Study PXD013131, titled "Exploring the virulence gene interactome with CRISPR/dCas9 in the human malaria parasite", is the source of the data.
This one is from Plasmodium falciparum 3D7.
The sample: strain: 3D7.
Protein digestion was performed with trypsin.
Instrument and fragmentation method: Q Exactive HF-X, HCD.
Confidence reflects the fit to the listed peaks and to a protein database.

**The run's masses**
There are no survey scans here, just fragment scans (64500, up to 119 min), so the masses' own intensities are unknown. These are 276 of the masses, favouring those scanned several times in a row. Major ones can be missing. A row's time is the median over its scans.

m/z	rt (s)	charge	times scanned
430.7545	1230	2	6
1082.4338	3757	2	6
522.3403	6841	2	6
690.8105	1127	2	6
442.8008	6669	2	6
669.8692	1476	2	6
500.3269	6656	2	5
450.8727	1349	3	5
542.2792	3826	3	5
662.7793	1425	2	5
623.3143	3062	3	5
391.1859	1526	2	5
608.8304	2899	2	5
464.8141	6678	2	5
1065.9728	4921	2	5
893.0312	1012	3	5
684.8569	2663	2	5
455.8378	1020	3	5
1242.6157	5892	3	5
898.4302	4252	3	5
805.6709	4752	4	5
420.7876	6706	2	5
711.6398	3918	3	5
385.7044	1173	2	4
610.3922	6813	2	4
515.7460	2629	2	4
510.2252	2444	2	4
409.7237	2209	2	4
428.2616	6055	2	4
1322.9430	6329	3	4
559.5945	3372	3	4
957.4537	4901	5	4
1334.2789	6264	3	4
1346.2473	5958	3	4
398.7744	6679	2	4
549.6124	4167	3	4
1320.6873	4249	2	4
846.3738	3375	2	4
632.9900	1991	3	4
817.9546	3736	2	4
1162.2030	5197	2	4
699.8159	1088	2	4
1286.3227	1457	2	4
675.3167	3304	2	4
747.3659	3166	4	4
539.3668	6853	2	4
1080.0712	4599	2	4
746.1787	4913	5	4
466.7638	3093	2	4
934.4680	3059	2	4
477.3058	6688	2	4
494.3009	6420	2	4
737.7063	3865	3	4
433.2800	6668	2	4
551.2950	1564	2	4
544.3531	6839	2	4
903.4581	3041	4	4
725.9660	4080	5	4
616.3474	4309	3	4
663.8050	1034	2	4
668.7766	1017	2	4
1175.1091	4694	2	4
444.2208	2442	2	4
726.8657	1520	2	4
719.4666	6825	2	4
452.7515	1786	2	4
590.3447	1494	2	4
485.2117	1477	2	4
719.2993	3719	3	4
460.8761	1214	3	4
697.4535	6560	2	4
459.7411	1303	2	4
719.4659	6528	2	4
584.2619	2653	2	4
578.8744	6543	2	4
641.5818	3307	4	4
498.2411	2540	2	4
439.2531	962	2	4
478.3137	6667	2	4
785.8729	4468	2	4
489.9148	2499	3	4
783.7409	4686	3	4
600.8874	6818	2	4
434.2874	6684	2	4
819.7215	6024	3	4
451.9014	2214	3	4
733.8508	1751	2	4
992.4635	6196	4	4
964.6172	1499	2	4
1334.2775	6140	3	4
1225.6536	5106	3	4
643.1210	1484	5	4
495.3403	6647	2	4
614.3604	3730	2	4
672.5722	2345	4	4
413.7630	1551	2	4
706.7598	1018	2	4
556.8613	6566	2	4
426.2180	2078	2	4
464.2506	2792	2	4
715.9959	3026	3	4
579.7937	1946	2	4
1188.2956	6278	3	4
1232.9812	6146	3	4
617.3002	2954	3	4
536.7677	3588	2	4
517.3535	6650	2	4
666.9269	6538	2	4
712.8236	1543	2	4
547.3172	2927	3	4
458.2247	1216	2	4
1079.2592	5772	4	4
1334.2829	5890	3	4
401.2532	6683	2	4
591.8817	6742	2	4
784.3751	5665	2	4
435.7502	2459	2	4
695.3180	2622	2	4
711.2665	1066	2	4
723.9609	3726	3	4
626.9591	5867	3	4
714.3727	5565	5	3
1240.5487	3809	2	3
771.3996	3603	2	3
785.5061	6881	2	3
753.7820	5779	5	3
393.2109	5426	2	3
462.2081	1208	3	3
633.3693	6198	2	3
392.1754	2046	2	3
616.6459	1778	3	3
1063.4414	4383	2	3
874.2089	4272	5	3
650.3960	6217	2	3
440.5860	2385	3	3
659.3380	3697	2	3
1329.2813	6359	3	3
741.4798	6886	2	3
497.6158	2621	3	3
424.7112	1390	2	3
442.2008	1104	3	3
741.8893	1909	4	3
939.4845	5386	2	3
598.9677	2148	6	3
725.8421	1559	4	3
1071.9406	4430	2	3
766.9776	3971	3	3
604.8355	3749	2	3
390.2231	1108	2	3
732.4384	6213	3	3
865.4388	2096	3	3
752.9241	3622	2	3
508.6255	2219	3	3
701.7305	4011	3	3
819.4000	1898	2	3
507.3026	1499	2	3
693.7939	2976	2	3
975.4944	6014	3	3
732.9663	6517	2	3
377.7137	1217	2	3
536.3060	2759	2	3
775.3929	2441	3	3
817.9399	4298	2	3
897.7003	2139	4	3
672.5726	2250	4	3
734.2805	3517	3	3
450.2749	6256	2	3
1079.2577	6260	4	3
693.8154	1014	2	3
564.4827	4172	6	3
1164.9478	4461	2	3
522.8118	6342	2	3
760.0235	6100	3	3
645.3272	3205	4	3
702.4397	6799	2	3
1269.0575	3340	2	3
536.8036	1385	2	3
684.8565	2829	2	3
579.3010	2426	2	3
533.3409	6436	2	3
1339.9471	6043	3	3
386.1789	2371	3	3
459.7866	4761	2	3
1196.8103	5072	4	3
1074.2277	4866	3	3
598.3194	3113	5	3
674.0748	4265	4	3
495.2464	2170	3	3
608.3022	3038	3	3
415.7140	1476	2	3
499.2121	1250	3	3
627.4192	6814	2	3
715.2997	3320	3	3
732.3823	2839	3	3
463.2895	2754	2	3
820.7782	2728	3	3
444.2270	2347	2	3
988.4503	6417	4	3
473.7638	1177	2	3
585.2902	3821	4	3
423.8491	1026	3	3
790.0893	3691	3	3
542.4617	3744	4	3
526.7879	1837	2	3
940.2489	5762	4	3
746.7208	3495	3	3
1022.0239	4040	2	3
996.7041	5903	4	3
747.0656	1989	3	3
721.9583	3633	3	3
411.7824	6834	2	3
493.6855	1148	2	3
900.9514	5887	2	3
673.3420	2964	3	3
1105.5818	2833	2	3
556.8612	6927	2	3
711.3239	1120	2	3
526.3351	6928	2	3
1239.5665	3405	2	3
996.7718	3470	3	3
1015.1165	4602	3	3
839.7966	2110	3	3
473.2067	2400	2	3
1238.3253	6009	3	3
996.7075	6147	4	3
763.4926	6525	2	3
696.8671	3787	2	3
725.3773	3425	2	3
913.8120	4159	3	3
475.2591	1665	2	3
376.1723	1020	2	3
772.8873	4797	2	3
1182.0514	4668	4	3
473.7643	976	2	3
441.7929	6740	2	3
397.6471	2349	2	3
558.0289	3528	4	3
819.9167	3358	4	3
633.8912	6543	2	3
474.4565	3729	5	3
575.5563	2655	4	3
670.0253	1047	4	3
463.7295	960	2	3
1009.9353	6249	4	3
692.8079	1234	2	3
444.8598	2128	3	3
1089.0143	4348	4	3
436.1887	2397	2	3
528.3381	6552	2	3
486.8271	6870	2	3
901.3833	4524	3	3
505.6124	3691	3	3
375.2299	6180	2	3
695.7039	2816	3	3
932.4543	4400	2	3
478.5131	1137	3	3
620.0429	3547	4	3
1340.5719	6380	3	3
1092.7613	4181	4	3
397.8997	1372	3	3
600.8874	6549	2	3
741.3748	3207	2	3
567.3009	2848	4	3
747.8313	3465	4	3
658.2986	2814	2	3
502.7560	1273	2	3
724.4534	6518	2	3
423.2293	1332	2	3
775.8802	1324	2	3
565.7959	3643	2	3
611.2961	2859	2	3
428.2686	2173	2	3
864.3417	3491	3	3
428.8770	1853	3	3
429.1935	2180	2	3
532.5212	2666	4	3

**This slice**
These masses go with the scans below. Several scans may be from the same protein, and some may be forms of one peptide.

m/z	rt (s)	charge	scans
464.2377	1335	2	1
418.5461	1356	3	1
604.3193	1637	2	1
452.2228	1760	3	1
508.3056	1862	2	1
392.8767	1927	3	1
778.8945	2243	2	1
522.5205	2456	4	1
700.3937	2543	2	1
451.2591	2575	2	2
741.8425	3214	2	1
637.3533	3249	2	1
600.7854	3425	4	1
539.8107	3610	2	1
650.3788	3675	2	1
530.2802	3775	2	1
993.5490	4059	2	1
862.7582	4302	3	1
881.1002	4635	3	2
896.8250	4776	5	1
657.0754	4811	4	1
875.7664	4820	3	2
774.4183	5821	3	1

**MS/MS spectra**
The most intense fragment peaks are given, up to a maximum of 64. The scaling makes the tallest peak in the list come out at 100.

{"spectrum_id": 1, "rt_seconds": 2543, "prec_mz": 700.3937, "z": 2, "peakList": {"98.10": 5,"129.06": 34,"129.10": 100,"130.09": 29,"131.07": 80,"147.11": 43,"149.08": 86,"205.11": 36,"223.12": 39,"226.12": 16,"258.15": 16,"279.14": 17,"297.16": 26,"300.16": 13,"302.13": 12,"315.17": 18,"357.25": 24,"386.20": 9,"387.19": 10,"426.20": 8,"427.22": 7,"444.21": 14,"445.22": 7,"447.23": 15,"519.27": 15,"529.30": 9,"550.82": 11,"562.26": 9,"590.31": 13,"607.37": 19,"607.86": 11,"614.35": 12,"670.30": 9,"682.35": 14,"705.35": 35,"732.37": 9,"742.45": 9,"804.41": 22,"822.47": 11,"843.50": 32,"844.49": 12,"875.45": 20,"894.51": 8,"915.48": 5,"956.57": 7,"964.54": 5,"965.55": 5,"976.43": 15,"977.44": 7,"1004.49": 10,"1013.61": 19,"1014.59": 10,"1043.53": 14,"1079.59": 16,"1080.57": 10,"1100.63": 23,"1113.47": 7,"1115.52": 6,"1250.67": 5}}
Peptide call: ADLSGITKEQPLK
Probability correct: 0.99
Protein: Alpha-1-antiproteinase (SERPINA1, P34955, Bos taurus), a common contaminant
Fragment matches:
- y1 +K, 147.11
- y3 +PL, 357.25
- y5 +EQ, 614.35
- y6 +K, 742.45
- y7 +T, 843.50
- y8 +I, 956.57
- y9 +G, 1013.61
- y10 +S, 1100.63
- y10 2+, 550.82
- y11 2+ +L, 607.37
- b3 +ADL, 300.16
- b4 +S, 387.19
- b5 +G, 444.21
- b9, 915.48
- b10 +Q, 1043.53
- y1-H2O, 129.10
- y1-NH3, 130.09
- b5-H2O, 426.20
- int(LSG), 258.15
- int(KEQ), 386.20

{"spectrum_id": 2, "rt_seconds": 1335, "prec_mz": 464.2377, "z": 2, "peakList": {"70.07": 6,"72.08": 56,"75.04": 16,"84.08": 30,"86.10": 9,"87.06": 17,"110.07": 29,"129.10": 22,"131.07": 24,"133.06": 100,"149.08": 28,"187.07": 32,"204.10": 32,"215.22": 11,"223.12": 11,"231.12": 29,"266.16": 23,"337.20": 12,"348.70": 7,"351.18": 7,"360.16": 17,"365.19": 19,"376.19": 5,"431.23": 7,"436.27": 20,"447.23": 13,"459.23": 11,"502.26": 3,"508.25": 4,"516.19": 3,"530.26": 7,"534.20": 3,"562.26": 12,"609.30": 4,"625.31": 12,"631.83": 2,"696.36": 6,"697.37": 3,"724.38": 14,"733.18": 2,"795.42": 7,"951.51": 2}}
Peptide call: KHPDFVAN
Probability correct: 0.95
Protein: Endonuclease ALBA3 (ALBA3, Q8IJX8)
Fragment matches:
- y1 +N, 133.06
- y2 +A, 204.10
- b2 +KH, 266.16
- b5 +PDF, 625.31
- b6 +V, 724.38
- b7 +A, 795.42
- y2-NH3, 187.07
- int(PDF), 360.16
- int(PDFV), 459.23
- int(PDFVA), 530.26
- Imm-P, 70.07
- Imm-V, 72.08
- Imm-K-NH3, 84.08
- Imm-N, 87.06
- Imm-H, 110.07

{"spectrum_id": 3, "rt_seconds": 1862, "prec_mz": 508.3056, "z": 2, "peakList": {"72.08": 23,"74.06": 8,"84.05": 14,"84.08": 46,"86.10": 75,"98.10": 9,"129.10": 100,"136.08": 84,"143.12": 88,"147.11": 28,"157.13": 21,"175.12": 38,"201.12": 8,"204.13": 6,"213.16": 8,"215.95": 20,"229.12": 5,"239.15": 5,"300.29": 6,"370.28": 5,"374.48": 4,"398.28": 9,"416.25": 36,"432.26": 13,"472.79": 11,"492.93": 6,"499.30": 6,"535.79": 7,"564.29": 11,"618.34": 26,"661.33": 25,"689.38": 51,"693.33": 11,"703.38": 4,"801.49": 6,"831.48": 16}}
Peptide call: not identified

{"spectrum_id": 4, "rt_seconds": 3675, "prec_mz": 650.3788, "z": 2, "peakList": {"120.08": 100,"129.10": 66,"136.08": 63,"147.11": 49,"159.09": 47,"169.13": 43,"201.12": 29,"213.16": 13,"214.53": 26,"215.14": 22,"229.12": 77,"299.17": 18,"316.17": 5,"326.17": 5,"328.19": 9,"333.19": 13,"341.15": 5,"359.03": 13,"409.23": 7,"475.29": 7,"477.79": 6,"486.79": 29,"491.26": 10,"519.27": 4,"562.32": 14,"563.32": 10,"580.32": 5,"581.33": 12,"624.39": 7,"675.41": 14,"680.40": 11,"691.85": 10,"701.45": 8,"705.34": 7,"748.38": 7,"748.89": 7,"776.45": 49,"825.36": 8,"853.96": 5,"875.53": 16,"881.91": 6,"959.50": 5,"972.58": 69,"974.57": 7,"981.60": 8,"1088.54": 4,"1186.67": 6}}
Peptide call: IDVPVTLSTVQK
Probability correct: 0.99
Protein: Transcription initiation TFIID-like, putative (PF3D7_1428800.2, A0A144A3A5)
Fragment matches:
- y1 +K, 147.11
- y4 +TVQ, 475.29
- y5 +S, 562.32
- y6 +L, 675.41
- y7 +T, 776.45
- y8 +V, 875.53
- y9 +P, 972.58
- y9 2+, 486.79
- y11 +DV, 1186.67
- b2 +ID, 229.12
- b3 +V, 328.19
- y1-H2O, 129.10
- y9-H2O 2+, 477.79
- a2, 201.12

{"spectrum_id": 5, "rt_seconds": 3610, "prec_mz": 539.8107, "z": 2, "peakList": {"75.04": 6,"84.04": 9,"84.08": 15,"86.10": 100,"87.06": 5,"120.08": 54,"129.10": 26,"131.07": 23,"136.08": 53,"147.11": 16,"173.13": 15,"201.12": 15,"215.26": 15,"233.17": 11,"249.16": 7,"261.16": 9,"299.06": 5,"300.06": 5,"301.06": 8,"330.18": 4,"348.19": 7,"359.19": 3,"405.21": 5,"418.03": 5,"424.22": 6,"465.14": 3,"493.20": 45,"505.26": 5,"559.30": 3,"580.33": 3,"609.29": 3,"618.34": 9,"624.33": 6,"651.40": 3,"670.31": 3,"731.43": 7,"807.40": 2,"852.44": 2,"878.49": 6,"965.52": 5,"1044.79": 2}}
Peptide call: LSFLLQETK
Probability correct: 0.99
Protein: ATP-dependent RNA helicase DBP10, putative (PF3D7_0827000, Q8IBA2)
Fragment matches:
- y1 +K, 147.11
- y4 +QET, 505.26
- y5 +L, 618.34
- y6 +L, 731.43
- y7 +F, 878.49
- y8 +S, 965.52
- b2 +LS, 201.12
- b3 +F, 348.19
- y1-H2O, 129.10
- y3-H2O, 359.19
- b3-H2O, 330.18
- a2, 173.13
- int(FL-CO), 233.17
- int(FL), 261.16
- Imm-E-H2O, 84.04
- Imm-K-NH3, 84.08
- Imm-L/I, 86.10
- Imm-F, 120.08

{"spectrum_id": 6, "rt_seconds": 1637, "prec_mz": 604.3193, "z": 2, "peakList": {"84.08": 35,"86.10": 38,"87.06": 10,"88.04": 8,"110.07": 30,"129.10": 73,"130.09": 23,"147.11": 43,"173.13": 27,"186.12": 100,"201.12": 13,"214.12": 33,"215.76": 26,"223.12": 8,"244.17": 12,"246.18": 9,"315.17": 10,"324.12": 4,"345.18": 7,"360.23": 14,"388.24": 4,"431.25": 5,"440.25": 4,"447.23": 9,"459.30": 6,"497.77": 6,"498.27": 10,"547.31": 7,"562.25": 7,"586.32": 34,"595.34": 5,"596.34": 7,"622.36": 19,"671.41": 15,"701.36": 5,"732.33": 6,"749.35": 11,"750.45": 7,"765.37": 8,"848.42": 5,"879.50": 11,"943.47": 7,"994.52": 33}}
Peptide call: NVDEKYVNVK
Probability correct: 0.99
Protein: Eukaryotic translation initiation factor subunit eIF2A, putative (PF3D7_1019000, Q8IJL2)
Fragment matches:
- y1 +K, 147.11
- y2 +V, 246.18
- y3 +N, 360.23
- y4 +V, 459.30
- y5 +Y, 622.36
- y6 +K, 750.45
- y7 +E, 879.50
- y7 2+, 440.25
- y8 +D, 994.52
- y8 2+, 497.77
- y9 2+ +V, 547.31
- b2 +NV, 214.12
- b6, 749.35
- b7 +V, 848.42
- y1-H2O, 129.10
- y1-NH3, 130.09
- y7-H2O 2+, 431.25
- b6-NH3, 732.33
- a1, 87.06
- a2, 186.12
- Imm-K-NH3, 84.08
- Imm-D, 88.04

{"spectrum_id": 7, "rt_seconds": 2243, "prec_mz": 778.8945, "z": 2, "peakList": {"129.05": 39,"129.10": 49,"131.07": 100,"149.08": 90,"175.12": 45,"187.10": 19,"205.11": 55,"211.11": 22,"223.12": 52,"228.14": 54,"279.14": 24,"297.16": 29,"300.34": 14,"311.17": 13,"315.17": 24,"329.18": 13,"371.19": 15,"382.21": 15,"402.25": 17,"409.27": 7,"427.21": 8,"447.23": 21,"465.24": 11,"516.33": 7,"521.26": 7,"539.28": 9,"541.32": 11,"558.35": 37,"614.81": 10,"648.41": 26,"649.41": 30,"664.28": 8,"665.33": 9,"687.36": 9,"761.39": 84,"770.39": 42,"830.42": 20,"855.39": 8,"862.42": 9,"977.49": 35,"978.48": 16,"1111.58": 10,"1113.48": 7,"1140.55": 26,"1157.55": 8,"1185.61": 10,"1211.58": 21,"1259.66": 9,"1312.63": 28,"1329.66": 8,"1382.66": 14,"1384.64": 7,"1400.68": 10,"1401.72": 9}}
Peptide call: VQTAYFSSDRINR
Probability correct: 0.99
Protein: Endonuclease ALBA3 (ALBA3, Q8IJX8)
Fragment matches:
- y1 +R, 175.12
- y3 +IN, 402.25
- y4 +R, 558.35
- y10 2+, 614.81
- y11 +T, 1329.66
- y11 2+, 665.33
- b2 +VQ, 228.14
- b3 +T, 329.18
- b12, 1382.66
- y4-NH3, 541.32
- y7-NH3, 830.42
- y8-NH3, 977.49
- y9-NH3, 1140.55
- y10-NH3, 1211.58
- y11-NH3, 1312.63
- b2-NH3, 211.11
- b3-H2O, 311.17
- b4-H2O, 382.21
- parent-NH3 2+, 770.39

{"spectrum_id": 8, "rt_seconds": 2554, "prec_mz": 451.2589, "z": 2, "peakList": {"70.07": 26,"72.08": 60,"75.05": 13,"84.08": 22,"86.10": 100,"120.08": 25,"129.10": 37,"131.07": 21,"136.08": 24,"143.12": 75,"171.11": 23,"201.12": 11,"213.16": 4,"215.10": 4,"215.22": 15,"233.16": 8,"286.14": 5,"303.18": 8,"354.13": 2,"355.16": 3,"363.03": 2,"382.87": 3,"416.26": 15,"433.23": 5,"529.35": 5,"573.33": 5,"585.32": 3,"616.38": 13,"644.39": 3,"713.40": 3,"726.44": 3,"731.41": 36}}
Peptide call: AVDSILGAR
Probability correct: 0.99
Protein: CHCH domain-containing protein (PF3D7_1234900, Q8I573)
Fragment matches:
- y3 +GAR, 303.18
- y4 +L, 416.26
- y5 +I, 529.35
- y6 +S, 616.38
- y7 +D, 731.41
- b2 +AV, 171.11
- b3 +D, 286.14
- b4-H2O, 355.16
- a2, 143.12
- int(SI), 201.12
- int(VD), 215.10
- Imm-V, 72.08
- Imm-L/I, 86.10

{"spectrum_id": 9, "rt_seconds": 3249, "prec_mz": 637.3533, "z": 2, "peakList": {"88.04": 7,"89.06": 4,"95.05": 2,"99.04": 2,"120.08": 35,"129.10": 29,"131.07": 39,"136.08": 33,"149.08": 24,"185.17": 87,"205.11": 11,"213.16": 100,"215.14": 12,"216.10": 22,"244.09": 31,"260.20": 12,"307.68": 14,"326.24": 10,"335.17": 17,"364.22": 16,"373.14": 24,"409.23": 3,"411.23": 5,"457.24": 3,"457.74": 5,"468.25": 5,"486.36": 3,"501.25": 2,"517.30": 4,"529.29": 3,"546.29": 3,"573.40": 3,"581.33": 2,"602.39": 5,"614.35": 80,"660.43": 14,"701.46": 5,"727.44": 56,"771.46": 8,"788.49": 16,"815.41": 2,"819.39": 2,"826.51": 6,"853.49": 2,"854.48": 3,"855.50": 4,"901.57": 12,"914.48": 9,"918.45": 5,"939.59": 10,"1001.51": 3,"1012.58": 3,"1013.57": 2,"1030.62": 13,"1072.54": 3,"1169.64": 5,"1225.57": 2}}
Peptide call: NEEIQSSLILK
Probability correct: 0.99
Protein: protein-histidine N-methyltransferase (PF3D7_1022100, C6S3D3)
Fragment matches:
- y2 +LK, 260.20
- y4 +LI, 486.36
- y5 +S, 573.40
- y6 +S, 660.43
- y7 +Q, 788.49
- y8 +I, 901.57
- y9 +E, 1030.62
- b2 +NE, 244.09
- b3 +E, 373.14
- y1-H2O, 129.10
- y7-NH3, 771.46
- a2, 216.10

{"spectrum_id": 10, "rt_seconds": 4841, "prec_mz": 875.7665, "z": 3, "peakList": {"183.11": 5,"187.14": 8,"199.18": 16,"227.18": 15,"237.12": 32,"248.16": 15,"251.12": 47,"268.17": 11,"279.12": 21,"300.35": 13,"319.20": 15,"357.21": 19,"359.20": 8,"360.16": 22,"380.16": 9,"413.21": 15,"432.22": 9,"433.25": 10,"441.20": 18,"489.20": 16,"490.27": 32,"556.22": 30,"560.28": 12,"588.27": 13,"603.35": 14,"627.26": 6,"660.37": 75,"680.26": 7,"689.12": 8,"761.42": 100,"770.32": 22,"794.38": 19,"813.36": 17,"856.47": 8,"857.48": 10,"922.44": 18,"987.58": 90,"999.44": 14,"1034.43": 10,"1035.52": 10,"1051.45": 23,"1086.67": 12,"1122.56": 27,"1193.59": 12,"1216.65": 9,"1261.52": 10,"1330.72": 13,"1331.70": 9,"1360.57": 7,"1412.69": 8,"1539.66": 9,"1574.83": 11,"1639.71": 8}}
Peptide call: MFTGNEEKNPFDEVIITGLGNATK
Probability correct: 0.99
Protein: Endonuclease ALBA3 (ALBA3, Q8IJX8)
Fragment matches:
- y2 +TK, 248.16
- y3 +A, 319.20
- y4 +N, 433.25
- y5 +G, 490.27
- y6 +L, 603.35
- y7 +G, 660.37
- y8 +T, 761.42
- y10 +II, 987.58
- y11 +V, 1086.67
- y13 +DE, 1330.72
- y15 +PF, 1574.83
- b2 +MF, 279.12
- b3 +T, 380.16
- b6 +GNE, 680.26
- b9 +EKN, 1051.45
- b13, 1539.66
- b13 2+, 770.32
- y5-NH3 2+, 237.12
- y9-NH3, 857.48
- b9-NH3, 1034.43
- a2, 251.12
- int(II-CO), 199.18
- int(II), 227.18
- int(PFD), 360.16
- int(PFDE), 489.20
- int(PFDEV), 588.27

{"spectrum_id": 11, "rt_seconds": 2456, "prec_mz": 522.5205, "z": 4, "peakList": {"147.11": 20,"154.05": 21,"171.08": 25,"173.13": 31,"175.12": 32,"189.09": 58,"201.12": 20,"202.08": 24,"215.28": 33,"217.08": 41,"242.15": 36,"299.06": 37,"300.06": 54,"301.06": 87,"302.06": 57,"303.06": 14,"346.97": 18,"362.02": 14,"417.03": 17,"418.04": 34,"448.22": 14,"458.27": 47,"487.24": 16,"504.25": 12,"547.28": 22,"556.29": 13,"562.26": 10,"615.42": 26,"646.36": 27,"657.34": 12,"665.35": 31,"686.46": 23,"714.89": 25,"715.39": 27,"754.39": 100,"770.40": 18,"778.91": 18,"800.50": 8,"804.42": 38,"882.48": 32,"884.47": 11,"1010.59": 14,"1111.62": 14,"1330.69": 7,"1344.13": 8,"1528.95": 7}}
Peptide call: SENSIQVSMTKKPTFYAR
Probability correct: 0.99
Protein: Endonuclease ALBA3 (ALBA3, Q8IJX8)
Fragment matches:
- y1 +R, 175.12
- y4 +FYA, 556.29
- y5 +T, 657.34
- y6 +P, 754.39
- y7 +K, 882.48
- y8 +K, 1010.59
- y9 +T, 1111.62
- y11 2+ +SM, 665.35
- y12 2+ +V, 714.89
- y13 2+ +Q, 778.91
- b2 +SE, 217.08
- y13-NH3 2+, 770.40
- a2, 189.09
- int(SMTK), 448.22
- y12 2+ iso1, 715.39

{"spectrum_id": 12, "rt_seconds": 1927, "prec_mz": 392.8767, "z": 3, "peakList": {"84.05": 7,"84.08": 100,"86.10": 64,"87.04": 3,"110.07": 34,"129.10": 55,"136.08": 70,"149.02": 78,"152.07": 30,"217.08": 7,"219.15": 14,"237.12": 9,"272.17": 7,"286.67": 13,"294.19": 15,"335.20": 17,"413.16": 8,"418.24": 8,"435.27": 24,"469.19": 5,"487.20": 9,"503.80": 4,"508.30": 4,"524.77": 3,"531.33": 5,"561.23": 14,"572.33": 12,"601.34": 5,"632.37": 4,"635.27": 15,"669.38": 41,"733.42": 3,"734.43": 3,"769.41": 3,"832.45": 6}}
Peptide call: KDTYPHLFR
Probability correct: 0.99
Protein: Elongation factor 1-beta (PF3D7_0913200, Q8I320)
Fragment matches:
- y3 +LFR, 435.27
- y4 +H, 572.33
- y4 2+, 286.67
- y5 +P, 669.38
- y5 2+, 335.20
- y6 +Y, 832.45
- y8 2+ +DT, 524.77
- y3-NH3, 418.24
- int(DT), 217.08
- Imm-K-NH3, 84.08
- Imm-L/I, 86.10
- Imm-H, 110.07
- Imm-Y, 136.08

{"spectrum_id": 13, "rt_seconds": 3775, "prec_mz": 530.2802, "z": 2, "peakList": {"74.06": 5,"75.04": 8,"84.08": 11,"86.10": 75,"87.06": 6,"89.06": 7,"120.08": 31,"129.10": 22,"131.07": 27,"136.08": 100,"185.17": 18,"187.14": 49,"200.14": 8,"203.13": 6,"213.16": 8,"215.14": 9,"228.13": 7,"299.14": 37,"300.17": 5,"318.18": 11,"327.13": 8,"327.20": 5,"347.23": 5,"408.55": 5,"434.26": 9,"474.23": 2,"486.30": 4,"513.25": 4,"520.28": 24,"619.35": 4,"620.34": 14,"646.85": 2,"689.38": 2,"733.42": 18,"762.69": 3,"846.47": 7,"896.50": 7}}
Peptide call: YYLWSSLK
Probability correct: 0.99
Protein: GTP-binding protein, putative (PF3D7_1462300, Q8IKL1)
Fragment matches:
- y3 +SLK, 347.23
- y4 +S, 434.26
- y5 +W, 620.34
- y6 +L, 733.42
- y7 +Y, 896.50
- b2 +YY, 327.13
- y1-H2O, 129.10
- a2, 299.14
- Imm-K-NH3, 84.08
- Imm-L/I, 86.10
- Imm-Y, 136.08

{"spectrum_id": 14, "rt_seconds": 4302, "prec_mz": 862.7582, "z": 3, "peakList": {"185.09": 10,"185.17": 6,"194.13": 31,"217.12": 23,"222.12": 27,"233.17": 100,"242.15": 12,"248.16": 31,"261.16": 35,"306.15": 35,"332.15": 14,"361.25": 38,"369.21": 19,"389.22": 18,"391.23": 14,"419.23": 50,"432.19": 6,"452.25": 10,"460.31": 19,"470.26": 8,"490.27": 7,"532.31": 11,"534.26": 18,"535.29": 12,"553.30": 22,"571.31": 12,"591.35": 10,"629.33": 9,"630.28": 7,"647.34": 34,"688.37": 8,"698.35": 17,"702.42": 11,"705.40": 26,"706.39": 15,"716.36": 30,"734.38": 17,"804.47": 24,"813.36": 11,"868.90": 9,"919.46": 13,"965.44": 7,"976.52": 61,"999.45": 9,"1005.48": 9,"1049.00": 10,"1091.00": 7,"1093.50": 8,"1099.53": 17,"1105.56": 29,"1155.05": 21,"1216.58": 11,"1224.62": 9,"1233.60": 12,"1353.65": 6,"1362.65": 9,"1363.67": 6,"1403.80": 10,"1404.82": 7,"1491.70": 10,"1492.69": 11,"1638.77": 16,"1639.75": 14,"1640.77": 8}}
Peptide call: FLQTSGWKFEEQEGDVNMVLTK
Probability correct: 0.99
Protein: Mitochondrial acidic protein MAM33, putative (PF3D7_1434800, Q8ILB6)
Fragment matches:
- y2 +TK, 248.16
- y3 +L, 361.25
- y4 +V, 460.31
- y5 +M, 591.35
- y6 +N, 705.40
- y7 +V, 804.47
- y9 +GD, 976.52
- y10 +E, 1105.56
- y11 +Q, 1233.60
- y12 +E, 1362.65
- y13 +E, 1491.70
- y14 +F, 1638.77
- y17 2+ +GWK, 1005.48
- y18 2+ +S, 1049.00
- y19 2+ +T, 1099.53
- b2 +FL, 261.16
- b3 +Q, 389.22
- b4 +T, 490.27
- b10, 1224.62
- b11 +E, 1353.65
- y6-NH3, 688.37
- y11-NH3, 1216.58
- y19-NH3 2+, 1091.00
- y20-NH3 2+, 1155.05
- a2, 233.17
- int(LQ), 242.15
- int(TSGW), 432.19
- int(KFEE), 534.26

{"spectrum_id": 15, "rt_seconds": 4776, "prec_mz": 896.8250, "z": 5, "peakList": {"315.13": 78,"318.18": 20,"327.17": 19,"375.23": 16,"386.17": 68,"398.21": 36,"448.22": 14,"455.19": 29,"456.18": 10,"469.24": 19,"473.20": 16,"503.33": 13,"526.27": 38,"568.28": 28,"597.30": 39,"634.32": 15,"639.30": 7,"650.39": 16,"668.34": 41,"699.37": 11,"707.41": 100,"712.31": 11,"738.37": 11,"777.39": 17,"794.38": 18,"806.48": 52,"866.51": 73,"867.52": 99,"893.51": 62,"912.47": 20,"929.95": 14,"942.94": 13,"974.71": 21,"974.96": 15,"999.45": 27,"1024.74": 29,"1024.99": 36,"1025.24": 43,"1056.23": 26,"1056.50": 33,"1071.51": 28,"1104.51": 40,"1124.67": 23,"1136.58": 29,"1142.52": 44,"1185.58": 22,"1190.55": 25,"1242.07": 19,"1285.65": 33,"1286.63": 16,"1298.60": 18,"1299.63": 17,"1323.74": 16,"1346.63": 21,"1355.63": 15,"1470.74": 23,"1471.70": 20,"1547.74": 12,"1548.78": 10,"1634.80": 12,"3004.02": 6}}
Peptide call: (ac)-ASNASLLNVKGEEDYHNLNSFFESHSYVDNYSVGFKDIK
Probability correct: 0.99
Protein: Elongation factor 1-beta (PF3D7_0913200, Q8I320)
Fragment matches:
- y3 +DIK, 375.23
- y4 +K, 503.33
- y5 +F, 650.39
- y6 +G, 707.41
- y7 +V, 806.48
- y8 +S, 893.51
- y11 +DNY, 1285.65
- y14 +SYV, 1634.80
- y16 2+ +SH, 929.95
- y21 2+, 1242.07
- y22 2+ +L, 1298.60
- y23 2+ +N, 1355.63
- b3 +(ac)-ASN, 315.13
- b4 +A, 386.17
- b5 +S, 473.20
- b7 +LL, 699.37
- b9 +NV, 912.47
- b14, 1470.74
- b17 2+ +YHN, 942.94
- b19 2+ +LN, 1056.50
- y11-H2O 2+, 634.32
- b5-H2O, 455.19
- b6-H2O, 568.28
- b24-NH3 2+, 1346.63
- int(GFKD), 448.22

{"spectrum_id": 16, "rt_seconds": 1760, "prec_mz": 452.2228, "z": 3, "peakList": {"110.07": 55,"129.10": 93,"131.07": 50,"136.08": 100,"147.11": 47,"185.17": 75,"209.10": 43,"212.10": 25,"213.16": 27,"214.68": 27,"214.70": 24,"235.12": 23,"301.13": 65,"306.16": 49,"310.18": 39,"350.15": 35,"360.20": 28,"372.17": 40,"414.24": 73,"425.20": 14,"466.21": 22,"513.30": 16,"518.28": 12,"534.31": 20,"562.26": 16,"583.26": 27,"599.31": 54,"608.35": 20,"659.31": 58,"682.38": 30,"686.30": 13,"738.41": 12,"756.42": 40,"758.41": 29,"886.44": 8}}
Peptide call: YHAPNIPHDYK
Probability correct: 0.99
Protein: GTP-binding protein, putative (PF3D7_1462300, Q8IKL1)
Fragment matches:
- y1 +K, 147.11
- y2 +Y, 310.18
- y3 +D, 425.20
- y4 +H, 562.26
- y5 +P, 659.31
- y7 +NI, 886.44
- b2 +YH, 301.13
- b3 +A, 372.17
- b5 +PN, 583.26
- y1-H2O, 129.10
- int(HAP), 306.16
- int(PHD), 350.15
- Imm-H, 110.07
- Imm-Y, 136.08

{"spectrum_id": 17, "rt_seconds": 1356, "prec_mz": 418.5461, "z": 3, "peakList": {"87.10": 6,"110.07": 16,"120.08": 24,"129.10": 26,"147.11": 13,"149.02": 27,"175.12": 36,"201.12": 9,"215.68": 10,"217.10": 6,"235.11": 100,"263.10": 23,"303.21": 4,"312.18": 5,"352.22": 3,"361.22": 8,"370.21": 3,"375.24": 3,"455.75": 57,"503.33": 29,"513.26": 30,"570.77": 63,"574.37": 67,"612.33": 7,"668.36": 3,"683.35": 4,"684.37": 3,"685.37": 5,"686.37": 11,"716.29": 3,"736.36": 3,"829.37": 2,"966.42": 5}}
Peptide call: IDDAREELHR
Probability correct: 0.99
Protein: ADP-ribosylation factor 1 (ARF1, Q7KQL3)
Fragment matches:
- y1 +R, 175.12
- y2 +H, 312.18
- y5 +EEL, 683.35
- y7 2+ +AR, 455.75
- y8 2+ +D, 513.26
- y9 2+ +D, 570.77
- b7, 829.37
- a2, 201.12
- Imm-H, 110.07

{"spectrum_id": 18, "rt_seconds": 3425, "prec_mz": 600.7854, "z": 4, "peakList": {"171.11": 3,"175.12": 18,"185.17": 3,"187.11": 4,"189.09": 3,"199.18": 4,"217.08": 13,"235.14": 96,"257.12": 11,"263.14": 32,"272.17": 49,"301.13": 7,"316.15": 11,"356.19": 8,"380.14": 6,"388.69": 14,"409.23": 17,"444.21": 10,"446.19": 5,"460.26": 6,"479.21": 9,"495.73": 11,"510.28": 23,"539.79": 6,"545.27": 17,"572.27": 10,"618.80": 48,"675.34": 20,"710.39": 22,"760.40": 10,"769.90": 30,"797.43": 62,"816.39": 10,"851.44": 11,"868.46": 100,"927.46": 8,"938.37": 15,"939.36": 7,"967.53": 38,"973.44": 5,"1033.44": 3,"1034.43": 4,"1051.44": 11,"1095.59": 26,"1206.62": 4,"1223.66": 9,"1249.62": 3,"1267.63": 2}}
Peptide call: HYYSNTDGLIFVVDSNDRER
Probability correct: 0.99
Protein: ADP-ribosylation factor 1 (ARF1, Q7KQL3)
Fragment matches:
- y1 +R, 175.12
- y3 +RE, 460.26
- y6 2+ +SND, 388.69
- y8 2+ +VD, 495.73
- y9 2+ +V, 545.27
- y10 2+ +F, 618.80
- y11 2+ +I, 675.34
- y13 2+ +GL, 760.40
- b2 +HY, 301.13
- b8, 938.37
- b9 +L, 1051.44
- y8-NH3, 973.44
- b3-H2O, 446.19
- b9-H2O, 1033.44
- b9-NH3, 1034.43

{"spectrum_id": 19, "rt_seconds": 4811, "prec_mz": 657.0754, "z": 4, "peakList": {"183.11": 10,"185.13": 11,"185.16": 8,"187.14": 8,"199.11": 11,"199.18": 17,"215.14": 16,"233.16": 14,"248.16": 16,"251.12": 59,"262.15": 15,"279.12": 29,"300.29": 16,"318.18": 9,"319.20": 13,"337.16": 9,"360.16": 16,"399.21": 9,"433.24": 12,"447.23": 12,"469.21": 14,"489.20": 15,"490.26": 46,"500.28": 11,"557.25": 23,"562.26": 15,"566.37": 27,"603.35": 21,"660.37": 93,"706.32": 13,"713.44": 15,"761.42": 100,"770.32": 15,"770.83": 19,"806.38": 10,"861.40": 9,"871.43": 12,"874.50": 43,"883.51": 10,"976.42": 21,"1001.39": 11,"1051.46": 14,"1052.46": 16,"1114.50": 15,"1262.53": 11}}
The same neutral mass as scan 10, at another charge and at about the same time. Shared peaks include scan 10's b13 2+, y2, y3, y4, y5, y6, y7 and y8.
Peptide call: MFTGNEEKNPFDEVIITGLGNATK
Probability correct: 0.99
Protein: Endonuclease ALBA3 (ALBA3, Q8IJX8)
Fragment matches:
- y2 +TK, 248.16
- y3 +A, 319.20
- y4 +N, 433.24
- y5 +G, 490.26
- y6 +L, 603.35
- y7 +G, 660.37
- y8 +T, 761.42
- y9 +I, 874.50
- b2 +MF, 279.12
- b8 2+, 469.21
- b9 +N, 1051.46
- b13 2+, 770.32
- a2, 251.12
- int(IT-CO), 187.14
- int(IT), 215.14
- int(PFD), 360.16
- int(PFDE), 489.20
- b13 2+ iso1, 770.83
- b9 iso1, 1052.46

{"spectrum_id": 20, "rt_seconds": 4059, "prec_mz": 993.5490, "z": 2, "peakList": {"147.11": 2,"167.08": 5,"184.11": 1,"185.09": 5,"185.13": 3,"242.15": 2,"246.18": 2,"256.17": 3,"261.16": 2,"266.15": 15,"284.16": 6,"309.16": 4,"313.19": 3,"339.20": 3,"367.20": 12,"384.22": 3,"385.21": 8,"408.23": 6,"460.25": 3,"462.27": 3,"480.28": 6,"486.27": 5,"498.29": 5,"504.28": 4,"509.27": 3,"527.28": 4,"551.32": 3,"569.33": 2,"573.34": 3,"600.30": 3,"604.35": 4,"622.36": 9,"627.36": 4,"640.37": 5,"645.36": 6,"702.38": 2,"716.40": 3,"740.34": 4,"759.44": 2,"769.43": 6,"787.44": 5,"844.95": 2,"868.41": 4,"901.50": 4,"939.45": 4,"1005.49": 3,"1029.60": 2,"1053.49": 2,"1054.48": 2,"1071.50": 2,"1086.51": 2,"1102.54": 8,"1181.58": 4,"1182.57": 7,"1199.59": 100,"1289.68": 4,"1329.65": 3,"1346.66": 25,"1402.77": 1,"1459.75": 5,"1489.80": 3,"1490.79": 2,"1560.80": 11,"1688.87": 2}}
Peptide call: IAIGAASIMEKEDIGQIVK
Probability correct: 0.90
Protein: Endonuclease ALBA3 (ALBA3, Q8IJX8)
Fragment matches:
- y1 +K, 147.11
- y2 +V, 246.18
- y8, 901.50
- y9 +K, 1029.60
- y11 +ME, 1289.68
- y12 +I, 1402.77
- y13 +S, 1489.80
- y16 +GAA, 1688.87
- y16 2+, 844.95
- b2 +IA, 185.13

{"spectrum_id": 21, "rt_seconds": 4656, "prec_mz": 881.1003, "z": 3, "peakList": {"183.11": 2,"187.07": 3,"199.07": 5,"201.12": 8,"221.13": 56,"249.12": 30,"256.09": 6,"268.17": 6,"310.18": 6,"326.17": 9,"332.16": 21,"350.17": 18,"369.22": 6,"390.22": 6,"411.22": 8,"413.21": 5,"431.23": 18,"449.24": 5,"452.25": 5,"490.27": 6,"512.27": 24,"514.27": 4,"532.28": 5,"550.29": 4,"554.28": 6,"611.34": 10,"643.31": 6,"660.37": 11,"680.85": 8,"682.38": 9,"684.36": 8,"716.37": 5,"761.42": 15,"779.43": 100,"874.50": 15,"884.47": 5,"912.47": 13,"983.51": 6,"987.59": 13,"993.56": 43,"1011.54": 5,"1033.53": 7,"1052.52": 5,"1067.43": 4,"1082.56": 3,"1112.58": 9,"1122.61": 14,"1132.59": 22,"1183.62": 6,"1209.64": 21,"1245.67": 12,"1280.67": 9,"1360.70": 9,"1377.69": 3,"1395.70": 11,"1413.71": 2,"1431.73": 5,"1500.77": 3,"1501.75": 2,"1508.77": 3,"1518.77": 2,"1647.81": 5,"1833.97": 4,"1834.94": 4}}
Relative to scan 10, the neutral mass is about 16.00 Da heavier. Recurring here: that scan's y5, y7, y8 and y10.
Peptide call: M(ox)FTGNEEKNPFDEVIITGLGNATK
Probability correct: 0.90
Protein: Endonuclease ALBA3 (ALBA3, Q8IJX8)
Fragment matches:
- y5, 490.27
- y7 +GL, 660.37
- y8 +T, 761.42
- y9 +I, 874.50
- y10 +I, 987.59
- b3-CH4SO, 332.16
Probably co-isolated: TFTVTEKPEVIDASELTPAVTTYK (3+), giving b2 249.12, y2 310.18, b3 350.17, y3 411.22, b4 449.24, y4 512.27, b5 550.29, y5 611.34, y6 682.38, y7 779.43, y9 993.56, b9 1033.53, y10 1122.61, b10 1132.59, y11 1209.64, b11 1245.67, y12 1280.67, b12 1360.70, y13 1395.70, b14 1518.77, b15 1647.81

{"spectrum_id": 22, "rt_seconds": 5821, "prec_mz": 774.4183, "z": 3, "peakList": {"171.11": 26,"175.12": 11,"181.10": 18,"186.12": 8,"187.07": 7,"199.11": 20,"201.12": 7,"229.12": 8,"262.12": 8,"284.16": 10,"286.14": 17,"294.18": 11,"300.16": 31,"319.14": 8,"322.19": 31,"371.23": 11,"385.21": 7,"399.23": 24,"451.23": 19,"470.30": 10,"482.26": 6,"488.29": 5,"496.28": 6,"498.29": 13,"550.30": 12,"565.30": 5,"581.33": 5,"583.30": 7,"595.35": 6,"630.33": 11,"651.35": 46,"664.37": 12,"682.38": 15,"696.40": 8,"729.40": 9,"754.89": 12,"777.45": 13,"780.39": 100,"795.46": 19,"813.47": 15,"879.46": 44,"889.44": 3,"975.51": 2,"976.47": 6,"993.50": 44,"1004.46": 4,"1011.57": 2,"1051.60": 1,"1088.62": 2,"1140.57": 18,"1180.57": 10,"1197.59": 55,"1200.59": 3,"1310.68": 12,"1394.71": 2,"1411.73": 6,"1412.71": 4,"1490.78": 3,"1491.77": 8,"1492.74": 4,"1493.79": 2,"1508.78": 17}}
Peptide call: LGEVVTTIPTIGFNVETVEFR
Probability correct: 0.99
Protein: ADP-ribosylation factor 1 (ARF1, Q7KQL3)
Fragment matches:
- y1 +R, 175.12
- y2 +F, 322.19
- y3 +E, 451.23
- y4 +V, 550.30
- y5 +T, 651.35
- y6 +E, 780.39
- y7 +V, 879.46
- y8 +N, 993.50
- y9 +F, 1140.57
- y10 +G, 1197.59
- y11 +I, 1310.68
- y12 +T, 1411.73
- y13 +P, 1508.78
- y13 2+, 754.89
- b2 +LG, 171.11
- b3 +E, 300.16
- b4 +V, 399.23
- b5 +V, 498.29
- b8 +TTI, 813.47
- b10 +PT, 1011.57
- y8-NH3, 976.47
- y10-NH3, 1180.57
- y13-H2O, 1490.78
- b6-H2O, 581.33
- b7-H2O, 682.38
- b8-H2O, 795.46
- a4, 371.23
- a5, 470.30
- int(PT-H2O), 181.10
- int(GE), 187.07
- int(PT), 199.11
- int(VT), 201.12
- int(EV), 229.12
- int(FN), 262.12
- int(GEV), 286.14
- int(GFN), 319.14
- int(GEVV), 385.21
- int(PTIGFN), 630.33

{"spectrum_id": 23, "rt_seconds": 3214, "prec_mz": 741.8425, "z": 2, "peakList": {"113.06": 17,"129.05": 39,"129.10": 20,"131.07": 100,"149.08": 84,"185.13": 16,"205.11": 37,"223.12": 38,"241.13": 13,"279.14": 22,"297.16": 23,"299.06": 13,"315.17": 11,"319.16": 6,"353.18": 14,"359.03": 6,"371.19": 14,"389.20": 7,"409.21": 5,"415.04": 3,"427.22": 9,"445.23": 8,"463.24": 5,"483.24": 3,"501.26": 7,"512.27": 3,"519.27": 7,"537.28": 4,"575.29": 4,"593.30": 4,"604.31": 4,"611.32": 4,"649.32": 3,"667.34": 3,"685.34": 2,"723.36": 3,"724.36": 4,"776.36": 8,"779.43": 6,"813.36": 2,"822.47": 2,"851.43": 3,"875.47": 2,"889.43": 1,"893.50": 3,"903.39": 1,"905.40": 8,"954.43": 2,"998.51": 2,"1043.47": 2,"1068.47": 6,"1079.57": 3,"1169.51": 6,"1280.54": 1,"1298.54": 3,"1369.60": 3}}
Peptide call: IAETYEGDWVDGK
Probability correct: 0.90
Protein: MORN repeat-containing protein 1 (PF3D7_1031200, Q8IJ93)
Fragment matches:
- y3 +DGK, 319.16
- y5 +WV, 604.31
- y7 +GD, 776.36
- y8 +E, 905.40
- y9 +Y, 1068.47
- y10 +T, 1169.51
- y12 +AE, 1369.60
- b2 +IA, 185.13
- y1-H2O, 129.10
- y11-H2O, 1280.54

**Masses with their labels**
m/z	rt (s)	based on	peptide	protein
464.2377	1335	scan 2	KHPDFVAN	ALBA3
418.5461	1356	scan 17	IDDAREELHR	ARF1
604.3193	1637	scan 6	NVDEKYVNVK	Eukaryotic translation initiation factor subunit eIF2A, putative (Q8IJL2)
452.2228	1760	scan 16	YHAPNIPHDYK	GTP-binding protein, putative (Q8IKL1)
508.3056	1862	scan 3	unknown	-
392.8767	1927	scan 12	KDTYPHLFR	Elongation factor 1-beta (Q8I320)
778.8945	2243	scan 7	VQTAYFSSDRINR	ALBA3
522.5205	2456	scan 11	SENSIQVSMTKKPTFYAR	ALBA3
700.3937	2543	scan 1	ADLSGITKEQPLK	SERPINA1 of Bos taurus, a contaminant
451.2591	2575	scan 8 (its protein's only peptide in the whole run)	AVDSILGAR	CHCH domain-containing protein (Q8I573) (rests on one peptide)
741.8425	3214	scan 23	IAETYEGDWVDGK	MORN repeat-containing protein 1 (Q8IJ93)
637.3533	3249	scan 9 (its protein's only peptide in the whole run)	NEEIQSSLILK	protein-histidine N-methyltransferase (C6S3D3) (rests on one peptide)
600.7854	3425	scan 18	HYYSNTDGLIFVVDSNDRER	ARF1
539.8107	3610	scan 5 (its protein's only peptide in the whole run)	LSFLLQETK	ATP-dependent RNA helicase DBP10, putative (Q8IBA2) (rests on one peptide)
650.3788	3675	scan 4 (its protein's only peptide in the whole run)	IDVPVTLSTVQK	Transcription initiation TFIID-like, putative (A0A144A3A5) (rests on one peptide)
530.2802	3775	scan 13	YYLWSSLK	GTP-binding protein, putative (Q8IKL1)
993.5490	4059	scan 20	IAIGAASIMEKEDIGQIVK	ALBA3
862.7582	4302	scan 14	FLQTSGWKFEEQEGDVNMVLTK	Mitochondrial acidic protein MAM33, putative (Q8ILB6)
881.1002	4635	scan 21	M(ox)FTGNEEKNPFDEVIITGLGNATK	ALBA3
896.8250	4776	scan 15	(ac)-ASNASLLNVKGEEDYHNLNSFFESHSYVDNYSVGFKDIK	Elongation factor 1-beta (Q8I320)
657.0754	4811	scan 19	MFTGNEEKNPFDEVIITGLGNATK	ALBA3
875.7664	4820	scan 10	MFTGNEEKNPFDEVIITGLGNATK	ALBA3
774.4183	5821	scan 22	LGEVVTTIPTIGFNVETVEFR	ARF1

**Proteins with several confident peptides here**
- Scans 2, 7, 10, 11, 19, 20 and 21: 5 peptides of Endonuclease ALBA3 (ALBA3, Q8IJX8). These scans cover residues 12-29, 34-89 and 100-107 of its 107 residues.
- Scans 12 and 15: 2 peptides of Elongation factor 1-beta (PF3D7_0913200, Q8I320). These scans cover residues 2-40 and 51-59 of its 276 residues.
- Scans 13 and 16: 2 peptides of GTP-binding protein, putative (PF3D7_1462300, Q8IKL1). These scans cover residues 1073-1080 and 1307-1317 of its 1357 residues.
- Scans 17, 18 and 22: 3 peptides of ADP-ribosylation factor 1 (ARF1, Q7KQL3). These scans cover residues 39-59 and 80-109 of its 181 residues.